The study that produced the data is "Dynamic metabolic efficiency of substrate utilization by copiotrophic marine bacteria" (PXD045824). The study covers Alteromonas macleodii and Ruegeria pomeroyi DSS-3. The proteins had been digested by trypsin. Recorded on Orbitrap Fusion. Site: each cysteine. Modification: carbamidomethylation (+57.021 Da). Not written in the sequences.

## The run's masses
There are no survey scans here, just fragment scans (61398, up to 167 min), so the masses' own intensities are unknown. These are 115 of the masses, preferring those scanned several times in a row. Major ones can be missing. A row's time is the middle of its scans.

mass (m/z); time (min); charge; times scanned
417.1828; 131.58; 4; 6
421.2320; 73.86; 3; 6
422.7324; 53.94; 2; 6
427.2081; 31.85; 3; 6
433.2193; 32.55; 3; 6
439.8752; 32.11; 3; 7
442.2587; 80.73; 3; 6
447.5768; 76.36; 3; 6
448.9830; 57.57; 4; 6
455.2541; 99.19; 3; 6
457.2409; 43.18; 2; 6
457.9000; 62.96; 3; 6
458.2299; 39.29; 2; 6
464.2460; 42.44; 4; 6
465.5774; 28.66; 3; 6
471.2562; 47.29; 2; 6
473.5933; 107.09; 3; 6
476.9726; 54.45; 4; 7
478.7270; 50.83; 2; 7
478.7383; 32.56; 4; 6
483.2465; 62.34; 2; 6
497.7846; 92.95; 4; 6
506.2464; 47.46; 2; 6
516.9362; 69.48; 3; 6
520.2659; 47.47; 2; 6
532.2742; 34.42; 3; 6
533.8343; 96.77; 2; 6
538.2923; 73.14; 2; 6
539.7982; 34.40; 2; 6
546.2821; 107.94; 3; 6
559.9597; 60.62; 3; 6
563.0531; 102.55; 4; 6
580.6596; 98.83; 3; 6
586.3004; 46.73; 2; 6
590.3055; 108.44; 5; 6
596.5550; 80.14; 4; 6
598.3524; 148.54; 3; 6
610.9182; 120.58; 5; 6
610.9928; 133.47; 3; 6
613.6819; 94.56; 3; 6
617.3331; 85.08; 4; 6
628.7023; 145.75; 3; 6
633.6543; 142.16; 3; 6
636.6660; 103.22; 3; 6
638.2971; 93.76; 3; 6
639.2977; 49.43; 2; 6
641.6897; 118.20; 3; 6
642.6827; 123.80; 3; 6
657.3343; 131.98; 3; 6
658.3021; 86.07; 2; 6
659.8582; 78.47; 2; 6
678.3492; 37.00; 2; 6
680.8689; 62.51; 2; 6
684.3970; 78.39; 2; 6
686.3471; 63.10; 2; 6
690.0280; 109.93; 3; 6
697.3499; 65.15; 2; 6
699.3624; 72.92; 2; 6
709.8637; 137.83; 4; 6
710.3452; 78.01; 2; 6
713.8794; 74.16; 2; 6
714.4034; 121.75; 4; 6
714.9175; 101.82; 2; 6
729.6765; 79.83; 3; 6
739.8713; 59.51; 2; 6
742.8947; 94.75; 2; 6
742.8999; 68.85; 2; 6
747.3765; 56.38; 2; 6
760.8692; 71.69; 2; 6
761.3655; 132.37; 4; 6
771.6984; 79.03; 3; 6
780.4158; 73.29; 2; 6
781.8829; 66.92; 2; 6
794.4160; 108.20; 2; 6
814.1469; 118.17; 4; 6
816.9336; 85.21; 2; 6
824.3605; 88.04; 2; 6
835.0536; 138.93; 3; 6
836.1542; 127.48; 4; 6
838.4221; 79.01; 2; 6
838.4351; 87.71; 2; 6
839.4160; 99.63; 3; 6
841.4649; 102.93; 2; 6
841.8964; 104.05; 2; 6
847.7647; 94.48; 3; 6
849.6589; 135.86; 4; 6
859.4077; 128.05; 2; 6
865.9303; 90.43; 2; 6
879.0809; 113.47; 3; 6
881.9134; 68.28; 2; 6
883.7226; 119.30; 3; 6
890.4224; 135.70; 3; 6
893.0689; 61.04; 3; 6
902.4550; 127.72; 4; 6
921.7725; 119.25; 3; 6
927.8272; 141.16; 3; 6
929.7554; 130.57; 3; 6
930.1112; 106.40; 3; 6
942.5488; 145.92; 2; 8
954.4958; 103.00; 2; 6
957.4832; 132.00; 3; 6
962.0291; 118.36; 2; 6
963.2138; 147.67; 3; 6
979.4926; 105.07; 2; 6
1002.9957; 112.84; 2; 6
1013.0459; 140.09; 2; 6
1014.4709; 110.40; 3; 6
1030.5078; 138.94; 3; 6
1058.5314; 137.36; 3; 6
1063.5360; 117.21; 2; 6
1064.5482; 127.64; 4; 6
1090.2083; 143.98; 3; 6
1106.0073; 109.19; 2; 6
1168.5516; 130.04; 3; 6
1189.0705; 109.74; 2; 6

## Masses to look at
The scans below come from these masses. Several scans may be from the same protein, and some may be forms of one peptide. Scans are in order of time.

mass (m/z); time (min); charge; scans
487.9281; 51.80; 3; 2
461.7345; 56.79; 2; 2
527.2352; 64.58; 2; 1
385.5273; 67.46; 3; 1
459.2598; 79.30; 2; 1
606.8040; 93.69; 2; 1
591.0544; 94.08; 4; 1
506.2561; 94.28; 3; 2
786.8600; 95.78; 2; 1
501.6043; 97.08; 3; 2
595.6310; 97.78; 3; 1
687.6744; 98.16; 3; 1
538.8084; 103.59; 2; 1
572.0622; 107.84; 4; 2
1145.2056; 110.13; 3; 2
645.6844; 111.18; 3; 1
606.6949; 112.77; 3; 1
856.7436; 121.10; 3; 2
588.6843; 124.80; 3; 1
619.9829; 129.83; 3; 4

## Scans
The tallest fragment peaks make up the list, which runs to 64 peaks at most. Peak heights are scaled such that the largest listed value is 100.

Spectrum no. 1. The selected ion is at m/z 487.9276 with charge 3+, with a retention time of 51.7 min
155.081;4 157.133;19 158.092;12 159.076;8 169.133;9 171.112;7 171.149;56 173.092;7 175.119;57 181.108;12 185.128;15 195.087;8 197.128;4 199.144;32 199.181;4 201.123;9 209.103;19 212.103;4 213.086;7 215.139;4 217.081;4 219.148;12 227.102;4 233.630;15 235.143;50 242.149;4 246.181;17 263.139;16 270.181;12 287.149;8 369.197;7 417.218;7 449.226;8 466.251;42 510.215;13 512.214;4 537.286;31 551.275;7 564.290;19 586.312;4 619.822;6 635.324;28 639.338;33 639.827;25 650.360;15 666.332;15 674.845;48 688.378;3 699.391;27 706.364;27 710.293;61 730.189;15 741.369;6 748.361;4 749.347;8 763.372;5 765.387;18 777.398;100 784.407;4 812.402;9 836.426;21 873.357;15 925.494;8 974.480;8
Assignment: IAFRPNPEAPGHR, probability 99%
Source protein: Aminopeptidase N (pepN, Q5LPK7)
What each peak is: 175.119: y1 | 674.845: y12++ | 466.251: y4 | 537.286: y5 | 635.324: b12-H2O++ | 699.391: b6 | 157.133: a2 | 666.332: y6 | 233.630: y4++ | 185.128: b2 | 158.092: y1-NH3 | 449.226: y4-NH3 | 974.480: y9 | 925.494: b8 | 369.197: y3 | 763.372: y7
Looks chimeric with: VVAAAFNQR/2 at m/z 488.27, with 199.144: b2 | 270.181: b3 | 417.218: y3 | 564.290: y4 | 706.364: y6 | 777.398: y7

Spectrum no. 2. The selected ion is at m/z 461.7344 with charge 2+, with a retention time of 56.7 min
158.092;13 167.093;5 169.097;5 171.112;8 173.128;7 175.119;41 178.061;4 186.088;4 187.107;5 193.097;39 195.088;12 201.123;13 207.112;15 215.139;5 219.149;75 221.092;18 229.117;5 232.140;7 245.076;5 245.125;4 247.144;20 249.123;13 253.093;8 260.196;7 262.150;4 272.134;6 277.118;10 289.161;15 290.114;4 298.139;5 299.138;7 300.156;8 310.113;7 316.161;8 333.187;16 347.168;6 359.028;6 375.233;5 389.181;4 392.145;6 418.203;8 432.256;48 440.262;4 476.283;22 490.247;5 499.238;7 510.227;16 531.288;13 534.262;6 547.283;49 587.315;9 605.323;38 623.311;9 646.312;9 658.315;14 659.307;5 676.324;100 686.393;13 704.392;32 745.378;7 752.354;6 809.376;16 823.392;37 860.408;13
Assignment: VFEDVTGR, probability 99%
Source protein: Aminopeptidase N (pepN, Q5LPK7)
What each peak is: 676.324: y6 | 219.149: a2 | 547.283: y5 | 432.256: y4 | 175.119: y1 | 823.392: y7 | 247.144: b2 | 333.187: y3 | 658.315: y6-H2O | 249.123: int. FE-CO | 158.092: y1-NH3 | 201.123: int. VT | 277.118: int. FE | 316.161: y3-NH3 | 173.128: int. VT-CO | 232.140: y2 | 392.145: int. FED | 245.076: int. ED
Looks chimeric with: LGELYGDR/2 at m/z 461.73, with 171.112: b2 | 300.156: b3 | 347.168: y3 | 510.227: y4 | 623.311: y5 | 752.354: y6 | 809.376: y7

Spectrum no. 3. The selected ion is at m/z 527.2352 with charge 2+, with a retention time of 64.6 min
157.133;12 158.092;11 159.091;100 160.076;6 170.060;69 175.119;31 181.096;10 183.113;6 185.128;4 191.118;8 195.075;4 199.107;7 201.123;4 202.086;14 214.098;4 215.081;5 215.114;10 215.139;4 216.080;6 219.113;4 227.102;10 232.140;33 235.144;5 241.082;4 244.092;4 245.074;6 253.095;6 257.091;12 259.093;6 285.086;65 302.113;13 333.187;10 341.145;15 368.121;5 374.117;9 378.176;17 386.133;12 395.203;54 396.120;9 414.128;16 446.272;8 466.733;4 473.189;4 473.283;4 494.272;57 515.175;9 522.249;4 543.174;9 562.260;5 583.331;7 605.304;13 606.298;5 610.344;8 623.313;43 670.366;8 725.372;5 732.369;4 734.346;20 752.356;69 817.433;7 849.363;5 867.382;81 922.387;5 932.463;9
Assignment: WDEEVYGR, probability 99%
Source protein: Aminopeptidase N (pepN, Q5LPK7)
What each peak is: 159.091: imm(W) | 867.382: y7 | 752.356: y6 | 494.272: y4 | 395.203: y3 | 623.313: y5 | 232.140: y2 | 175.119: y1 | 734.346: y6-H2O | 378.176: y3-NH3 | 302.113: b2 | 605.304: y5-H2O | 158.092: y1-NH3 | 215.114: y2-NH3 | 374.117: int. DEE | 245.074: int. DE | 259.093: int. EE | 241.082: int. EE-H2O | 473.189: int. DEEV
Looks chimeric with: YQETQDFSHLGTR/3 at m/z 527.91, with 333.187: y3 | 446.272: y4 | 583.331: y5 | 670.366: y6 | 817.433: y7 | 932.463: y8

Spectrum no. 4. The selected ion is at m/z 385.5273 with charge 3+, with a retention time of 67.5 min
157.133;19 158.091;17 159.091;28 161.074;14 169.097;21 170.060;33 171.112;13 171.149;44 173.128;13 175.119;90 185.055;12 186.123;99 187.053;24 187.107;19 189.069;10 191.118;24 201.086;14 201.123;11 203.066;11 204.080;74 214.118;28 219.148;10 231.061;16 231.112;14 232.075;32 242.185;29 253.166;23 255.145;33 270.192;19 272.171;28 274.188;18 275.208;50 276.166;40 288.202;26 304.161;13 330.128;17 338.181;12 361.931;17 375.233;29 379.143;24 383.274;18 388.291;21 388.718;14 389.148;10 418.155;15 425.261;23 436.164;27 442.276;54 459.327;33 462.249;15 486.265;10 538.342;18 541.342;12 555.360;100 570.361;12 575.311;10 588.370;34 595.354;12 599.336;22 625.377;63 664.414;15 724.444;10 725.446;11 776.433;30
Assignment: CAFGMEALKK, probability 99%
Source protein: Aminopeptidase N (pepN, Q5LPK7)
What each peak is: 204.080: a2 | 275.208: y2 | 588.370: y5 | 459.327: y4 | 232.075: b2 | 776.433: y7 | 436.164: b4 | 379.143: b3 | 388.291: y3 | 462.249: y8++ | 418.155: b4-H2O | 388.718: y7++ | 570.361: y5-H2O | 389.148: int. GMEA
Looks chimeric with: VVDDVSLHIR/3 at m/z 384.88, with 175.119: y1 | 288.202: y2 | 425.261: y3 | 538.342: y4 | 625.377: y5 | 724.444: y6

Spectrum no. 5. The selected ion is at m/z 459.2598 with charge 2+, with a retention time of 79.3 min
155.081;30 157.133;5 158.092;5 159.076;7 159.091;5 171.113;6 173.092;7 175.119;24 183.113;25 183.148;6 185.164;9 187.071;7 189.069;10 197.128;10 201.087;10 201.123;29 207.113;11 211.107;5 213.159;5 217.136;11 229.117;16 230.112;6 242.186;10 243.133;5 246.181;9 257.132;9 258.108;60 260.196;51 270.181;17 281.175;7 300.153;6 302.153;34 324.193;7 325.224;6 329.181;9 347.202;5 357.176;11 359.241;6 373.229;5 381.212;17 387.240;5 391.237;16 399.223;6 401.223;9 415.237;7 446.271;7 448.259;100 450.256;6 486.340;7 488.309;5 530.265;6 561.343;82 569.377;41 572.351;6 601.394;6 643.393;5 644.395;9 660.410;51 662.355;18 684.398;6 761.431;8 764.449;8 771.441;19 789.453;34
Assignment: GAEVIGMLK, probability 99%
Source protein: Aminopeptidase N (pepN, Q5LPK7)
What each peak is: 448.259: y4 | 561.343: y5 | 258.108: b3 | 660.410: y6 | 260.196: y2 | 302.153: int. IGM | 789.453: y7 | 201.123: int. EV-CO | 771.441: y7-H2O | 270.181: int. VIG | 229.117: int. EV | 391.237: y3 | 357.176: b4 | 242.186: y2-H2O | 189.069: int. GM | 201.087: int. AE | 401.223: int. VIGM | 329.181: a4 | 185.164: int. VI-CO | 281.175: y5++ | 415.237: int. IGML | 173.092: int. AE-CO | 230.112: a3 | 300.153: int. AEV | 171.113: int. IG | 450.256: precursor-H2O++ | 399.223: int. EVIG | 211.107: int. EV-H2O | 213.159: int. VI | 373.229: y3-H2O

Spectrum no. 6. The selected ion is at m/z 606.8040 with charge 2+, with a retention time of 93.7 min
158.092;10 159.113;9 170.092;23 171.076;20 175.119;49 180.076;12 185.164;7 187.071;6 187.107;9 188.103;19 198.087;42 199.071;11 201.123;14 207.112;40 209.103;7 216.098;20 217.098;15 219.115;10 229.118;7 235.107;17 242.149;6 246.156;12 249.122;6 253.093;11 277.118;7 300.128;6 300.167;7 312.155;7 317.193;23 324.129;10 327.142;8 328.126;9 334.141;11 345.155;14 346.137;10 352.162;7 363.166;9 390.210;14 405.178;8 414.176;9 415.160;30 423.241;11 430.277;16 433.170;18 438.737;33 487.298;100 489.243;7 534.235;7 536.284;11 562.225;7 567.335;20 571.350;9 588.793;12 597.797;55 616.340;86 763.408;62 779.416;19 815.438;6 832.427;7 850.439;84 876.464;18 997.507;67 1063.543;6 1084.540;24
Assignment: QSFSFEGLAAR, probability 99%
Source protein: Aminopeptidase N (pepN, Q5LPK7)
What each peak is: 487.298: y5 | 616.340: y6 | 850.439: y8 | 997.507: y9 | 763.408: y7 | 597.797: precursor-H2O++ | 175.119: y1 | 198.087: b2-H2O | 207.112: int. SF-CO | 1084.540: y10 | 317.193: y3 | 216.098: b2 | 188.103: a2 | 433.170: b4-NH3 | 235.107: int. SF | 430.277: y4 | 217.098: int. SF-H2O | 345.155: b3-H2O | 246.156: y2 | 199.071: b2-NH3 | 334.141: int. FEG | 158.092: y1-NH3 | 346.137: b3-NH3 | 363.166: b3 | 832.427: y8-H2O | 277.118: int. FE | 300.167: y3-NH3 | 249.122: int. FE-CO | 187.071: int. EG | 242.149: int. GLA

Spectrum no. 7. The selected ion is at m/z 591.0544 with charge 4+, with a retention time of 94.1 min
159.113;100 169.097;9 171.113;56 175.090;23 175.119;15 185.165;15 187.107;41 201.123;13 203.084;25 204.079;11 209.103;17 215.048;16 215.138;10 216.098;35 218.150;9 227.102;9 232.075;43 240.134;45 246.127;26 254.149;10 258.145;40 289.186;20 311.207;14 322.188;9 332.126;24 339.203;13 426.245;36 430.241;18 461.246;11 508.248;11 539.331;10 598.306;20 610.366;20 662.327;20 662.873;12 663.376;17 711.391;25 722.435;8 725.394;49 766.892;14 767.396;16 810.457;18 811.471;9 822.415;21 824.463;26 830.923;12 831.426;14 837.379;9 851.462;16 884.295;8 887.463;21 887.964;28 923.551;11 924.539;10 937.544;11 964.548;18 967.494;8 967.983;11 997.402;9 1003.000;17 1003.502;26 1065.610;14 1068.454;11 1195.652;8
Assignment: GLSVACLQSNHEGALVDAIHAAK, probability 99%
Source protein: 3-dehydroquinate dehydratase (aroQ, Q5LRZ7)
What each peak is: 171.113: b2 | 725.394: y7 | 240.134: b3-H2O | 258.145: b3 | 426.245: y4 | 887.964: y17++ M+1 | 824.463: y8 | 1003.502: y19++ M+1 | 887.463: y17++ | 822.415: y16-NH3++ | 610.366: y6 | 289.186: y3 | 1003.000: y19++ | 767.396: y15++ M+1 | 1065.610: y11 | 766.892: y15++ | 831.426: y16++ M+1 | 339.203: b4-H2O | 201.123: y2-NH3 | 830.923: y16++ | 937.544: y9 | 539.331: y5 | 218.150: y2 | 322.188: int. AIH

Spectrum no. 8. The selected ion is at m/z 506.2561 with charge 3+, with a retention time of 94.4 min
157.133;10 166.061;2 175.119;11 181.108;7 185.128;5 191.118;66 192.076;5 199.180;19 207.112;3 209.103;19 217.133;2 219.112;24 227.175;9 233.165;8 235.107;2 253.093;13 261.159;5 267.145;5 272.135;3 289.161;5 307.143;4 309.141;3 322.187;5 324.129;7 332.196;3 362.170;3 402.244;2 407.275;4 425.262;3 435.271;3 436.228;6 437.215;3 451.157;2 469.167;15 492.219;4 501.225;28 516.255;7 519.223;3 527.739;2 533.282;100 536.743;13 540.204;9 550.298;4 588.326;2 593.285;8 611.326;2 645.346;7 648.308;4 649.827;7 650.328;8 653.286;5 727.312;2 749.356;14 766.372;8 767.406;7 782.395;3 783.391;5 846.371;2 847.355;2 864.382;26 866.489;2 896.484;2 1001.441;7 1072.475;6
Assignment: AFLLAHDTDPFNR, probability 99%
Source protein: Aminopeptidase N (pepN, Q5LPK7)
What each peak is: 533.282: y4 | 191.118: a2 | 501.225: y8++ | 864.382: y7 | 219.112: b2 | 199.180: int. LL-CO | 469.167: int. HDTD | 749.356: y6 | 253.093: int. HD | 536.743: y9++ | 175.119: y1 | 157.133: int. LA-CO | 227.175: int. LL | 593.285: y10++ | 650.328: y11++ M+1 | 233.165: int. FL-CO | 516.255: y4-NH3 | 1001.441: y8 | 324.129: int. AHD | 649.827: y11++ | 436.228: y3 | 1072.475: y9 | 267.145: y4++ | 322.187: int. LAH | 185.128: int. LA | 289.161: y2 | 261.159: int. FL | 648.308: y5 | 492.219: y8-H2O++ | 332.196: b3 | 272.135: y2-NH3 | 437.215: int. LAHD | 435.271: int. LLAH | 847.355: y7-NH3 | 527.739: y9-H2O++ | 846.371: y7-H2O
Looks chimeric with: AHFQGDAFGWNLR/3 at m/z 506.91, with 209.103: b2 | 402.244: y3 | 588.326: y4 | 645.346: y5 | 727.312: b7

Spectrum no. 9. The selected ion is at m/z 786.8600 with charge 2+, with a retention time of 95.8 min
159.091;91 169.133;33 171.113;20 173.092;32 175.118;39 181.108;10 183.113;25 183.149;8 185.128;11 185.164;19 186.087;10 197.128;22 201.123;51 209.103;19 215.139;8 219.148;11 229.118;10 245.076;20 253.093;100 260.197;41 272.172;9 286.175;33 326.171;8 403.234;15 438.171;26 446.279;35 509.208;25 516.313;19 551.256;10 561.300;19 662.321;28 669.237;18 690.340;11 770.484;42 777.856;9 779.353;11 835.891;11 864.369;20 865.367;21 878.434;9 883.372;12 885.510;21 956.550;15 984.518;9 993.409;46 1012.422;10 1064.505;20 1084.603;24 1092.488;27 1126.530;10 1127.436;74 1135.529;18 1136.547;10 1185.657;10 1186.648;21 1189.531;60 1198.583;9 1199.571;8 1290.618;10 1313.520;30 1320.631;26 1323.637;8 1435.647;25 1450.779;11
Assignment: HDGQACTIEDWLK, probability 99%
Source protein: Aminopeptidase N (pepN, Q5LPK7)
What each peak is: 253.093: b2 | 159.091: imm(W) | 1127.436: b10 | 260.197: y2 | 446.279: y3 | 1313.520: b11 | 1320.631: y11 | 438.171: b4 | 1435.647: y12 | 509.208: b5 | 197.128: int. TI-H2O | 865.367: b8-H2O | 245.076: int. ED | 1064.505: y8 | 561.300: y4 | 1135.529: y9 | 669.237: b6 | 883.372: b8 | 690.340: y5 | 186.087: int. GQ | 1012.422: b9 | 777.856: precursor-H2O++ | 215.139: int. TI

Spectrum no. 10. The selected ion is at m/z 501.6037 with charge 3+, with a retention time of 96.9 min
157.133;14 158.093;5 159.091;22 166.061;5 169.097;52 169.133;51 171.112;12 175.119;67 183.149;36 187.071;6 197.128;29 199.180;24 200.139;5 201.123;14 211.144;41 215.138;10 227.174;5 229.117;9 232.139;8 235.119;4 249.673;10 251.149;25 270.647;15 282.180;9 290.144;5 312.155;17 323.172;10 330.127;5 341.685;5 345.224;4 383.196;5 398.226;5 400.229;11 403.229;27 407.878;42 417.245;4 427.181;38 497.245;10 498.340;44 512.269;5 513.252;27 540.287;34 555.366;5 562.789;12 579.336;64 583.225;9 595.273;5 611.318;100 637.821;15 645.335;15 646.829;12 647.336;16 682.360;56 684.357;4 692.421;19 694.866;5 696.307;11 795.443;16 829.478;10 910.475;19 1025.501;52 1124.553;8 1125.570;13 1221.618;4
Assignment: LPAPVDDIAAHLDR, probability 99%
Source protein: Luciferase-like monooxygenase (SPO2518, Q5LQH2)
What each peak is: 611.318: y5 | 175.119: y1 | 682.360: y6 | 1025.501: y9 | 169.097: int. PA | 169.133: int. PV-CO | 407.878: y11+++ | 211.144: b2 | 427.181: int. PVDD | 183.149: a2 | 540.287: y4 | 197.128: int. PV | 403.229: y3 | 513.252: y9++ | 251.149: int. HL | 910.475: y8 | 312.155: int. PVD | 647.336: y12++ M+1 | 795.443: y7 | 637.821: y12-H2O++ | 270.647: y4++ | 201.123: int. DI-CO | 646.829: y12++ | 562.789: y10++ | 282.180: b3 | 229.117: int. DI | 1124.553: y10 | 398.226: y7++ | 330.127: int. VDD | 158.093: y1-NH3 | 595.273: int. PAPVDD | 290.144: y2 | 341.685: y6++ | 1221.618: y11

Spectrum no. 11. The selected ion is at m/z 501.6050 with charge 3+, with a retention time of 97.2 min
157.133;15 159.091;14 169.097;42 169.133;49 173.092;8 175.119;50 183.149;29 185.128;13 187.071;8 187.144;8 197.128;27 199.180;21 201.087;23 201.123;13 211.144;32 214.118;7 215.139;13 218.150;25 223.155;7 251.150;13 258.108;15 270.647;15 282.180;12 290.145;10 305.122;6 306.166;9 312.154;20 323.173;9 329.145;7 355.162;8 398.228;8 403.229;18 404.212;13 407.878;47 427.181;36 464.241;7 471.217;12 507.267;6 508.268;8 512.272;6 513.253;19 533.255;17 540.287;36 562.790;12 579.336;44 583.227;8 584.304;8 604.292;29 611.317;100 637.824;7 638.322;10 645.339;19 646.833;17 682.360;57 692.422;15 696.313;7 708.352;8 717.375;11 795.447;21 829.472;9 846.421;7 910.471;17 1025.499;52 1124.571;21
Same precursor as scan 10 and at about the same time. Recurring here: scan 10's y7++, y8, y9, y9++, y10, y10++, y11+++ and y12++.
Assignment: LPAPVDDIAAHLDR, probability 99%
Source protein: Luciferase-like monooxygenase (SPO2518, Q5LQH2)
What each peak is: 682.360: y6 | 1025.499: y9 | 175.119: y1 | 169.133: int. PV-CO | 407.878: y11+++ | 169.097: int. PA | 427.181: int. PVDD | 540.287: y4 | 211.144: b2 | 183.149: a2 | 197.128: int. PV | 795.447: y7 | 1124.571: y10 | 312.154: int. PVD | 513.253: y9++ | 403.229: y3 | 910.471: y8 | 646.833: y12++ | 157.133: int. IA-CO | 270.647: y4++ | 185.128: int. IA | 251.150: int. HL | 282.180: b3 | 562.790: y10++ | 638.322: y12-NH3++ | 290.145: y2 | 306.166: y5++ | 398.228: y7++ | 708.352: b7 | 223.155: int. HL-CO | 637.824: y12-H2O++
Looks chimeric with: AGEAAALAELAEADAK/3 at m/z 500.92, with 218.150: y2 | 258.108: b3 | 329.145: b4 | 404.212: y4 | 471.217: b6 | 533.255: y5 | 584.304: b7 | 604.292: y6 | 717.375: y7 | 846.421: y8

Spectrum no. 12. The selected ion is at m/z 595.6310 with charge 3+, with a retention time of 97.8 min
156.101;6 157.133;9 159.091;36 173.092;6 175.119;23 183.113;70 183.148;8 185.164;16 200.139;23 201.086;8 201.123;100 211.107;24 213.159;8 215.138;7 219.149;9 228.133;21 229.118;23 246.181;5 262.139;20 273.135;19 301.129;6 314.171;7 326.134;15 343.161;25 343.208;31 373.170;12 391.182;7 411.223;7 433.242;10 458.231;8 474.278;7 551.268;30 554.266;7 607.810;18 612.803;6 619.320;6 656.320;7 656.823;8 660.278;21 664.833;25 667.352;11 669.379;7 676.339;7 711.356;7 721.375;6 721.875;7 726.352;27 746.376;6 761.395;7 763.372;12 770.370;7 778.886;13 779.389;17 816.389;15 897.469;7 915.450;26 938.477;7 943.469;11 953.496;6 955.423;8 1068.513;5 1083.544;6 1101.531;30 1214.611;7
Assignment: EVDLNLWVRPGDEDK, probability 99%
Source protein: Aminopeptidase N (pepN, Q5LPK7)
What each peak is: 201.123: a2 | 159.091: imm(W) | 551.268: y9++ | 1101.531: y9 | 915.450: y8 | 664.833: y11++ | 343.161: int. DLN | 211.107: b2-H2O | 229.118: b2 | 200.139: int. LN-CO | 660.278: y6 | 228.133: int. LN | 262.139: y2 | 607.810: y10++ | 779.389: y13++ M+1 | 326.134: b3-H2O | 816.389: y7 | 778.886: y13++ | 373.170: y3-H2O | 656.823: y11-NH3++ M+1 | 458.231: y8++ | 391.182: y3 | 721.875: y12++ M+1 | 656.320: y11-NH3++ | 1214.611: y10 | 770.370: y13-NH3++ | 721.375: y12++

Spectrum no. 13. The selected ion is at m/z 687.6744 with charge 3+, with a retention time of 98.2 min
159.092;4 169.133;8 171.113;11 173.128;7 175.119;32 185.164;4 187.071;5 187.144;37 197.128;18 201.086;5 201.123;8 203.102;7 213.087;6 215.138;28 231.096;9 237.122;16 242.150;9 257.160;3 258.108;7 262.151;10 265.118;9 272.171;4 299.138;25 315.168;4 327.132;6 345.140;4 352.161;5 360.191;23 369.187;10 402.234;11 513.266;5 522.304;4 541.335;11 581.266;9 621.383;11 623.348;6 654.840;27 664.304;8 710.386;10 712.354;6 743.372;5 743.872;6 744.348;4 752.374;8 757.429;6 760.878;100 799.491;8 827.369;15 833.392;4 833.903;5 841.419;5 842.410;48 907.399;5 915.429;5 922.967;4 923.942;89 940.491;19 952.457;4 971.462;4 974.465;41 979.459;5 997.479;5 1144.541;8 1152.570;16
Assignment: ITYYPDRPDVMSTFTVR, probability 99%
Source protein: Aminopeptidase N (pepN, Q5LPK7)
What each peak is: 760.878: y13++ | 923.942: y15++ | 842.410: y14++ | 974.465: y16++ | 187.144: a2 | 175.119: y1 | 215.138: b2 | 654.840: y11++ | 299.138: int. YY-CO | 360.191: b3-H2O | 940.491: y8 | 197.128: b2-H2O | 237.122: int. TY-CO | 1152.570: y10 | 369.187: int. PDR | 710.386: y6 | 265.118: int. TY | 581.266: int. PDRPD | 201.123: int. TV | 173.128: int. TV-CO | 712.354: y12++ | 327.132: int. YY | 213.087: int. PD | 623.348: y5 | 841.419: y7 | 915.429: y15-NH3++ | 833.903: y14-NH3++ | 522.304: y4 | 257.160: y2-NH3

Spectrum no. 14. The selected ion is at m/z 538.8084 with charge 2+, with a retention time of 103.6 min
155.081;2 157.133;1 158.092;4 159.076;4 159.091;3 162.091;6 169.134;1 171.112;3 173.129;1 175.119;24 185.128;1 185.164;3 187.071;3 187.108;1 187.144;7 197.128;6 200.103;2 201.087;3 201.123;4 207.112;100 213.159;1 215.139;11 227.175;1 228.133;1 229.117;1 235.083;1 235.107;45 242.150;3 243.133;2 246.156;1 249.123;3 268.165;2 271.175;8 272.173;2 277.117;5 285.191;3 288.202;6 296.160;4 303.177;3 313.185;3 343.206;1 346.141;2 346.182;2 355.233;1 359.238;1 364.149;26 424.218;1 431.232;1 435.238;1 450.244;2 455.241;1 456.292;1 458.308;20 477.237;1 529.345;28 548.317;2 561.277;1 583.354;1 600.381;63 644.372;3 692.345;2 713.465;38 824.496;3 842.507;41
Assignment: SFEIAAGILR, probability 99%
Source protein: Luciferase-like monooxygenase (SPO2518, Q5LQH2)
What each peak is: 207.112: a2 | 600.381: y6 | 235.107: b2 | 842.507: y8 | 713.465: y7 | 529.345: y5 | 364.149: b3 | 175.119: y1 | 458.308: y4 | 215.139: int. EI-CO | 271.175: y2-NH3 | 288.202: y2 | 277.117: int. FE | 158.092: y1-NH3 | 824.496: y8-H2O | 249.123: int. FE-CO | 313.185: int. IAAG | 171.112: int. GI | 242.150: int. AGI | 243.133: int. EI | 346.141: b3-H2O | 200.103: int. AAG | 157.133: int. IA-CO | 477.237: b4 | 185.128: int. IA | 355.233: int. AGIL | 583.354: y6-NH3 | 227.175: int. IL

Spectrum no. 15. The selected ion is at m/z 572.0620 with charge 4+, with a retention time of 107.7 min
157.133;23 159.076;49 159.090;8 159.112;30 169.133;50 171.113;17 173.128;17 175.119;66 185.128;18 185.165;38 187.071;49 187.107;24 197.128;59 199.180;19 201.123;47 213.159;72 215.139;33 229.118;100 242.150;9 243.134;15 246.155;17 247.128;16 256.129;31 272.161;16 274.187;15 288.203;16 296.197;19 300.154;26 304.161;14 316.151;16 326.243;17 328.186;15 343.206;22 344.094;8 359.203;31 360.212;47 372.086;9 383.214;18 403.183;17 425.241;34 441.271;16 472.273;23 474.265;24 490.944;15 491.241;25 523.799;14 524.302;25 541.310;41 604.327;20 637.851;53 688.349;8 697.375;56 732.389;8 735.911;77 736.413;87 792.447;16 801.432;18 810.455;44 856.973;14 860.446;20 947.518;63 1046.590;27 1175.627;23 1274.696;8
Assignment: DAISSVELPVVEVHLSNIHAR, probability 99%
Source protein: 3-dehydroquinate dehydratase (aroQ, Q5LRZ7)
What each peak is: 736.413: y13++ M+1 | 735.911: y13++ | 175.119: y1 | 947.518: y8 | 697.375: y6 | 637.851: y11++ | 159.076: a2 | 187.071: b2 | 810.455: y7 | 425.241: int. PVVE | 1046.590: y9 | 300.154: b3 | 474.265: y8++ | 1175.627: y10 | 296.197: int. PVV | 383.214: y3 | 246.155: y2 | 403.183: int. SSVE | 792.447: y14++ | 316.151: int. SVE | 272.161: a3 | 490.944: y13+++ | 328.186: int. VVE | 523.799: y9++ | 856.973: y15++ | 1274.696: y11

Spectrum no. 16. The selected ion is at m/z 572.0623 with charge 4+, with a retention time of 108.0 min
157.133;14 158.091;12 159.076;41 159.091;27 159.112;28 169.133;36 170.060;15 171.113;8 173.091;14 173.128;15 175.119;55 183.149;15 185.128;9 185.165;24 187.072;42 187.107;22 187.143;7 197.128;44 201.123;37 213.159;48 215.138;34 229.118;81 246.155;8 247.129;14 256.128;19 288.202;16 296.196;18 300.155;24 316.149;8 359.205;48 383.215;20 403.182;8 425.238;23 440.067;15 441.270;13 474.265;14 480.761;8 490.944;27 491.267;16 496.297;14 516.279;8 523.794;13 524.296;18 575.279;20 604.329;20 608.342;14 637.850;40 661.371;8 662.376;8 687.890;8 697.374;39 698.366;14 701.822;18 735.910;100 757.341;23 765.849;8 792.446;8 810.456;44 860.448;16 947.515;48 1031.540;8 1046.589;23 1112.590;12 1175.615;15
Same precursor as scan 15 and at about the same time. The peaks in common include scan 15's y8++, y9, y9++, y10, y11++, y13++, y13+++ and y14++.
Assignment: DAISSVELPVVEVHLSNIHAR, probability 99%
Source protein: 3-dehydroquinate dehydratase (aroQ, Q5LRZ7)
What each peak is: 735.910: y13++ | 175.119: y1 | 947.515: y8 | 810.456: y7 | 187.072: b2 | 159.076: a2 | 637.850: y11++ | 697.374: y6 | 490.944: y13+++ | 300.155: b3 | 1046.589: y9 | 425.238: int. PVVE | 383.215: y3 | 296.196: int. PVV | 1175.615: y10 | 474.265: y8++ | 496.297: y4 | 523.794: y9++ | 158.091: y1-NH3 | 316.149: int. SVE | 792.446: y14++ | 246.155: y2 | 403.182: int. SSVE

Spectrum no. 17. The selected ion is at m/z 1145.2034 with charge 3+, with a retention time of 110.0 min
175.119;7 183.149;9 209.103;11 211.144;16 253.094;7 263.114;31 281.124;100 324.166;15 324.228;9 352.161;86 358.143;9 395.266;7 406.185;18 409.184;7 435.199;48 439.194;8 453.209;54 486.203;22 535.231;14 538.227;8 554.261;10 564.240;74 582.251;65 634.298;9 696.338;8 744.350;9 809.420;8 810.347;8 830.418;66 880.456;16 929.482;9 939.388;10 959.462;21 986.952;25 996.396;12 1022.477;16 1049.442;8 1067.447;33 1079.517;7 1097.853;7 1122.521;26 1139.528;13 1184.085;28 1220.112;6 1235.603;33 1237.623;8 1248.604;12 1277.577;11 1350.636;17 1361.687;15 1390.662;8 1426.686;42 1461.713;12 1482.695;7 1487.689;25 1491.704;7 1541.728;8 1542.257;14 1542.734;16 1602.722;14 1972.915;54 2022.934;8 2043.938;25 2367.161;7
Assignment: [Acetyl]-THATEPMEGAPLIAPSSVDHDLYEPVVEACR, probability 99%
Source protein: MIP18 family-like domain-containing protein (SPO2619, Q5LQ77)
What each peak is: 281.124: b2 | 352.161: b3 | 564.240: b5-H2O | 830.418: y7 | 582.251: b5 | 453.209: b4 | 1972.915: y17 | 435.199: b4-H2O | 1426.686: y26++ | 1235.603: y10 | 1067.447: b10 | 263.114: b2-H2O | 1184.085: y21++ | 1122.521: y9 | 1487.689: y12 | 2043.938: y18 | 986.952: y17++ | 486.203: int. PMEGA | 959.462: y8 | 406.185: y3 | 1350.636: y11 | 1022.477: y18++ | 211.144: int. PL | 324.166: a3 | 535.231: y4 | 1602.722: y13 | 1139.528: precursor-NH3+++ | 996.396: b9 | 1461.713: b14 | 209.103: int. HA | 1277.577: b12 | 939.388: b8 | 554.261: a5 | 183.149: int. PL-CO | 358.143: int. EPM | 324.228: int. PLI | 744.350: y12++ | 634.298: y5 | 1049.442: b10-H2O | 1541.728: y28++ | 439.194: int. HATE | 810.347: b7 | 1390.662: b13 | 395.266: int. APLI | 175.119: y1 | 253.094: int. DH | 2367.161: y21 | 1482.695: y27-NH3++

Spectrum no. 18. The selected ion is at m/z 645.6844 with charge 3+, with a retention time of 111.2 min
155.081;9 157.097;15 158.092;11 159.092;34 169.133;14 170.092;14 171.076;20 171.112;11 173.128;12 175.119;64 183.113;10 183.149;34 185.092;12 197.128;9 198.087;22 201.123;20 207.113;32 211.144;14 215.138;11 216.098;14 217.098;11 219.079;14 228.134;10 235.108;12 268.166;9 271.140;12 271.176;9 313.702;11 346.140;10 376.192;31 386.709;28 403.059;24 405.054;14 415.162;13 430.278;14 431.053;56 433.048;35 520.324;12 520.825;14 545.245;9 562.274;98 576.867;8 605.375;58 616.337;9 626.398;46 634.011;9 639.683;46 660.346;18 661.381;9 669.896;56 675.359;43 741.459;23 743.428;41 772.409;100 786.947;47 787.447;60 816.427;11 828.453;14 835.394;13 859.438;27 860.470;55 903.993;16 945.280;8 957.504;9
Assignment: QSFSFEGLAARPVASVLR, probability 99%
Source protein: Aminopeptidase N (pepN, Q5LPK7)
What each peak is: 175.119: y1 | 787.447: y15++ M+1 | 605.375: y12++ | 669.896: y13++ | 860.470: y16++ | 786.947: y15++ | 639.683: precursor-H2O+++ | 626.398: y6-H2O | 743.428: y14++ | 741.459: y7 | 198.087: b2-H2O | 903.993: y17++ | 520.825: y10++ M+1 | 216.098: b2 | 520.324: y10++ | 158.092: y1-NH3 | 313.702: y6-H2O++ | 346.140: b3-NH3 | 661.381: y13-NH3++ | 268.166: int. PVA | 271.176: y2-NH3 | 576.867: y11++
Looks chimeric with: GVNLSSYAWESDPVALAR/3 at m/z 645.66, with 157.097: b2 | 271.140: b3 | 430.278: y4 | 828.453: y8 | 957.504: y9

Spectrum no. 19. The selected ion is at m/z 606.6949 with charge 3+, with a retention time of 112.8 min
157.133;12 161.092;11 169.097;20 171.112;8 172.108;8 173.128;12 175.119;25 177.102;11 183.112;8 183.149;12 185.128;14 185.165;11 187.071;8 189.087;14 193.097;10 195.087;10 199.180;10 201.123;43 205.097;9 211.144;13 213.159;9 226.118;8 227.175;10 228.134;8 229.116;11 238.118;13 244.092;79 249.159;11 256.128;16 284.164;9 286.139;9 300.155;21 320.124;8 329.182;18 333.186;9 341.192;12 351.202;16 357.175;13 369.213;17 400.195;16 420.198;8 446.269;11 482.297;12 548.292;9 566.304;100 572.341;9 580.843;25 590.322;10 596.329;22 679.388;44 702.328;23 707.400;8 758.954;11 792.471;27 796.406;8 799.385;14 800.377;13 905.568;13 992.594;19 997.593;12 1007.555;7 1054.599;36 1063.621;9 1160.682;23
Assignment: TSILVLHGPNLNLLGTR, probability 90%
Source protein: 3-dehydroquinate dehydratase (aroQ, Q5LRZ7)
What each peak is: 1054.599: y10 | 175.119: y1 | 596.329: y11++ | 189.087: b2 | 997.593: y9 | 161.092: a2 | 446.269: y4 | 758.954: y14++ | 284.164: b3-H2O | 333.186: y3
Looks chimeric with: AGDLADLPASLILPQGHK/3 at m/z 606.00, with 244.092: b3 | 341.192: y3 | 357.175: b4 | 566.304: y5 | 679.388: y6 | 792.471: y7 | 992.594: y9 | 1063.621: y10 | 1160.682: y11

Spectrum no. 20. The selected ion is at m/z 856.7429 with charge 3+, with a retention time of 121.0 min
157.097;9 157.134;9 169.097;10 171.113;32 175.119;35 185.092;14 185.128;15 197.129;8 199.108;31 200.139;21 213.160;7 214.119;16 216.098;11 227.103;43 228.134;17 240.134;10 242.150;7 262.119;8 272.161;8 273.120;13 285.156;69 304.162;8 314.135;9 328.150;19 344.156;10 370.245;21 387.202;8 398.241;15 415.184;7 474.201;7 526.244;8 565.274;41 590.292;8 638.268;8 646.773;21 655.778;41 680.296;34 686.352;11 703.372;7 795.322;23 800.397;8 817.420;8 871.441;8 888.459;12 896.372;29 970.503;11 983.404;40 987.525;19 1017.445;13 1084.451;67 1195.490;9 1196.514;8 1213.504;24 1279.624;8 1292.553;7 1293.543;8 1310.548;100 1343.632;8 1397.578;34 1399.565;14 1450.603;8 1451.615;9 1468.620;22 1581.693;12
Assignment: GLNIFNSAAVLASPETSTDDNFER, probability 99%
Source protein: Aminopeptidase N (pepN, Q5LPK7)
What each peak is: 1310.548: y11 | 285.156: b3 | 1084.451: y9 | 227.103: int. PE | 565.274: y4 | 655.778: y11++ | 983.404: y8 | 175.119: y1 | 1397.578: y12 | 680.296: y5 | 171.113: b2 | 199.108: int. PE-CO | 896.372: y7 | 1213.504: y10 | 795.322: y6 | 1468.620: y13 | 646.773: y11-H2O++ | 370.245: a4 | 200.139: int. LN-CO | 987.525: b10 | 328.150: int. PET | 228.134: int. LN | 398.241: b4 | 185.128: int. LA | 185.092: int. SP | 273.120: int. NSA | 1581.693: y14 | 888.459: b9 | 970.503: b10-NH3 | 344.156: int. NSAA | 1195.490: y10-H2O | 157.097: int. SP-CO | 314.135: int. SPE | 1451.615: y13-H2O M+1 | 157.134: int. LA-CO | 817.420: b8 | 1450.603: y13-H2O | 262.119: int. FN | 304.162: y2 | 800.397: b8-NH3 | 272.161: int. LAS | 242.150: int. AAV | 415.184: int. SPET | 213.160: int. VL

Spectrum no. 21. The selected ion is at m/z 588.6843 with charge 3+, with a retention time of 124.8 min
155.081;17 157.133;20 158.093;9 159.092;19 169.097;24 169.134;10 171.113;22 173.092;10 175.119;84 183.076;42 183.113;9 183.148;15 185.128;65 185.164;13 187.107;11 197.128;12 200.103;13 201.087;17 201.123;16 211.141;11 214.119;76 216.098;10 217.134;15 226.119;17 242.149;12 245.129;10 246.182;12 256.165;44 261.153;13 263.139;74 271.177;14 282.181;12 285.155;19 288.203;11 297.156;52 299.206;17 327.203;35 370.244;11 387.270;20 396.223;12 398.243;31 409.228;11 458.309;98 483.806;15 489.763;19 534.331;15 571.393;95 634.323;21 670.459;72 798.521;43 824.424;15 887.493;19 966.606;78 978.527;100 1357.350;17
Assignment: none found

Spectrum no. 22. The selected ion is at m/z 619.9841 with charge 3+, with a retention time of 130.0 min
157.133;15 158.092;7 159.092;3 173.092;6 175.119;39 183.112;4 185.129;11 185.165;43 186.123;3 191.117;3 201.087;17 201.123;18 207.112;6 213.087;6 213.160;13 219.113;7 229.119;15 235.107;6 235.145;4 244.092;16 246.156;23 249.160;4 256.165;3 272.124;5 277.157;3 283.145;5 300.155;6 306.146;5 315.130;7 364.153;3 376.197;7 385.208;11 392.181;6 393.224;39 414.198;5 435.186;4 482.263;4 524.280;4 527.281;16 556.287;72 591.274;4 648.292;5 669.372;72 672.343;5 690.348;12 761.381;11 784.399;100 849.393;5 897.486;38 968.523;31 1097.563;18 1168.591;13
Assignment: LVGDAAYAEALDLYFAR, probability 99%
Source protein: Aminopeptidase N (pepN, Q5LPK7)
What each peak is: 784.399: y6 | 556.287: y4 | 669.372: y5 | 185.165: a2 | 175.119: y1 | 393.224: y3 | 897.486: y7 | 968.523: y8 | 246.156: y2 | 201.123: int. LD-CO | 1097.563: y9 | 201.087: int. AE | 244.092: int. GDA | 527.281: b6 | 229.119: int. LD | 157.133: int. AL-CO | 1168.591: y10 | 213.160: b2 | 690.348: b7 | 185.129: int. AL | 761.381: b8 | 385.208: b4 | 376.197: y3-NH3 | 315.130: int. GDAA | 158.092: y1-NH3 | 219.113: int. FA | 173.092: int. AE-CO | 235.107: int. AY | 300.155: int. ALD | 392.181: int. DLY | 207.112: int. AY-CO | 272.124: int. VGD | 306.146: int. AAY | 249.160: int. LY-CO | 435.186: int. AYAE | 364.153: int. YAE | 277.157: int. LY | 191.117: int. FA-CO

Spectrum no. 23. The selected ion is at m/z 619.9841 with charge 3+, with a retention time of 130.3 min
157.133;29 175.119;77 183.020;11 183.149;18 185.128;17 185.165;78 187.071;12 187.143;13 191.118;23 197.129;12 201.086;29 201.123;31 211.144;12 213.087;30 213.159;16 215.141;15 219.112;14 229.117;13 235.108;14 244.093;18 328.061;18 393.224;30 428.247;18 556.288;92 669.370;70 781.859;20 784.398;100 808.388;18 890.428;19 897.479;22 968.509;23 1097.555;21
Same precursor as scan 22 and at about the same time. Recurring here: that scan's b2, y1, y3, y4, y5, y6, y7 and y9.
Assignment: LVGDAAYAEALDLYFAR, probability 99%
Source protein: Aminopeptidase N (pepN, Q5LPK7)
What each peak is: 784.398: y6 | 556.288: y4 | 185.165: a2 | 175.119: y1 | 669.370: y5 | 201.123: int. LD-CO | 393.224: y3 | 157.133: int. AL-CO | 201.086: int. AE | 191.118: int. FA-CO | 897.479: y7 | 1097.555: y9 | 890.428: b9 | 244.093: int. GDA | 185.128: int. AL | 213.159: b2 | 219.112: int. FA | 235.108: int. AY | 229.117: int. LD | 187.071: int. DA

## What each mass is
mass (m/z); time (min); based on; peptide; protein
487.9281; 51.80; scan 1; IAFRPNPEAPGHR; pepN
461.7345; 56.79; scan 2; VFEDVTGR; pepN
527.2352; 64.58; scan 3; WDEEVYGR; pepN
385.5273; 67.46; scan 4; CAFGMEALKK; pepN
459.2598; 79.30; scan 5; GAEVIGMLK; pepN
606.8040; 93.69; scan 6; QSFSFEGLAAR; pepN
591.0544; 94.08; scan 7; GLSVACLQSNHEGALVDAIHAAK; aroQ
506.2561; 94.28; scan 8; AFLLAHDTDPFNR; pepN
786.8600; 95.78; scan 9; HDGQACTIEDWLK; pepN
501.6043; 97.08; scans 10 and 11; LPAPVDDIAAHLDR; Luciferase-like monooxygenase (Q5LQH2)
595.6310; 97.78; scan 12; EVDLNLWVRPGDEDK; pepN
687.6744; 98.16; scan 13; ITYYPDRPDVMSTFTVR; pepN
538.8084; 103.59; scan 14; SFEIAAGILR; Luciferase-like monooxygenase (Q5LQH2)
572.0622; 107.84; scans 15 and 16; DAISSVELPVVEVHLSNIHAR; aroQ
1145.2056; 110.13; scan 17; [Acetyl]-THATEPMEGAPLIAPSSVDHDLYEPVVEACR; MIP18 family-like domain-containing protein (Q5LQ77)
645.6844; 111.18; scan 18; QSFSFEGLAARPVASVLR; pepN
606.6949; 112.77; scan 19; TSILVLHGPNLNLLGTR; aroQ
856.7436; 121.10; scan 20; GLNIFNSAAVLASPETSTDDNFER; pepN
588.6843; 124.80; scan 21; no label; -
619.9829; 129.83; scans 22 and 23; LVGDAAYAEALDLYFAR; pepN

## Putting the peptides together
- Scans 1, 2, 3, 4, 5, 6, 8, 9, 12, 13, 18, 20, 22 and 23: 13 peptides of Aminopeptidase N (pepN, Q5LPK7). These scans cover residues 41-53, 129-145, 201-225, 229-236, 260-283, 377-385, 387-424, 501-518 and 536-548 of its 850 residues.
- Scans 7, 15, 16 and 19: 3 peptides of 3-dehydroquinate dehydratase (aroQ, Q5LRZ7). These scans cover residues 2-18, 43-65 and 87-107 of its 149 residues.
- Scans 10, 11 and 14: 2 peptides of Luciferase-like monooxygenase (SPO2518, Q5LQH2). These scans cover residues 258-271 and 323-332 of its 334 residues.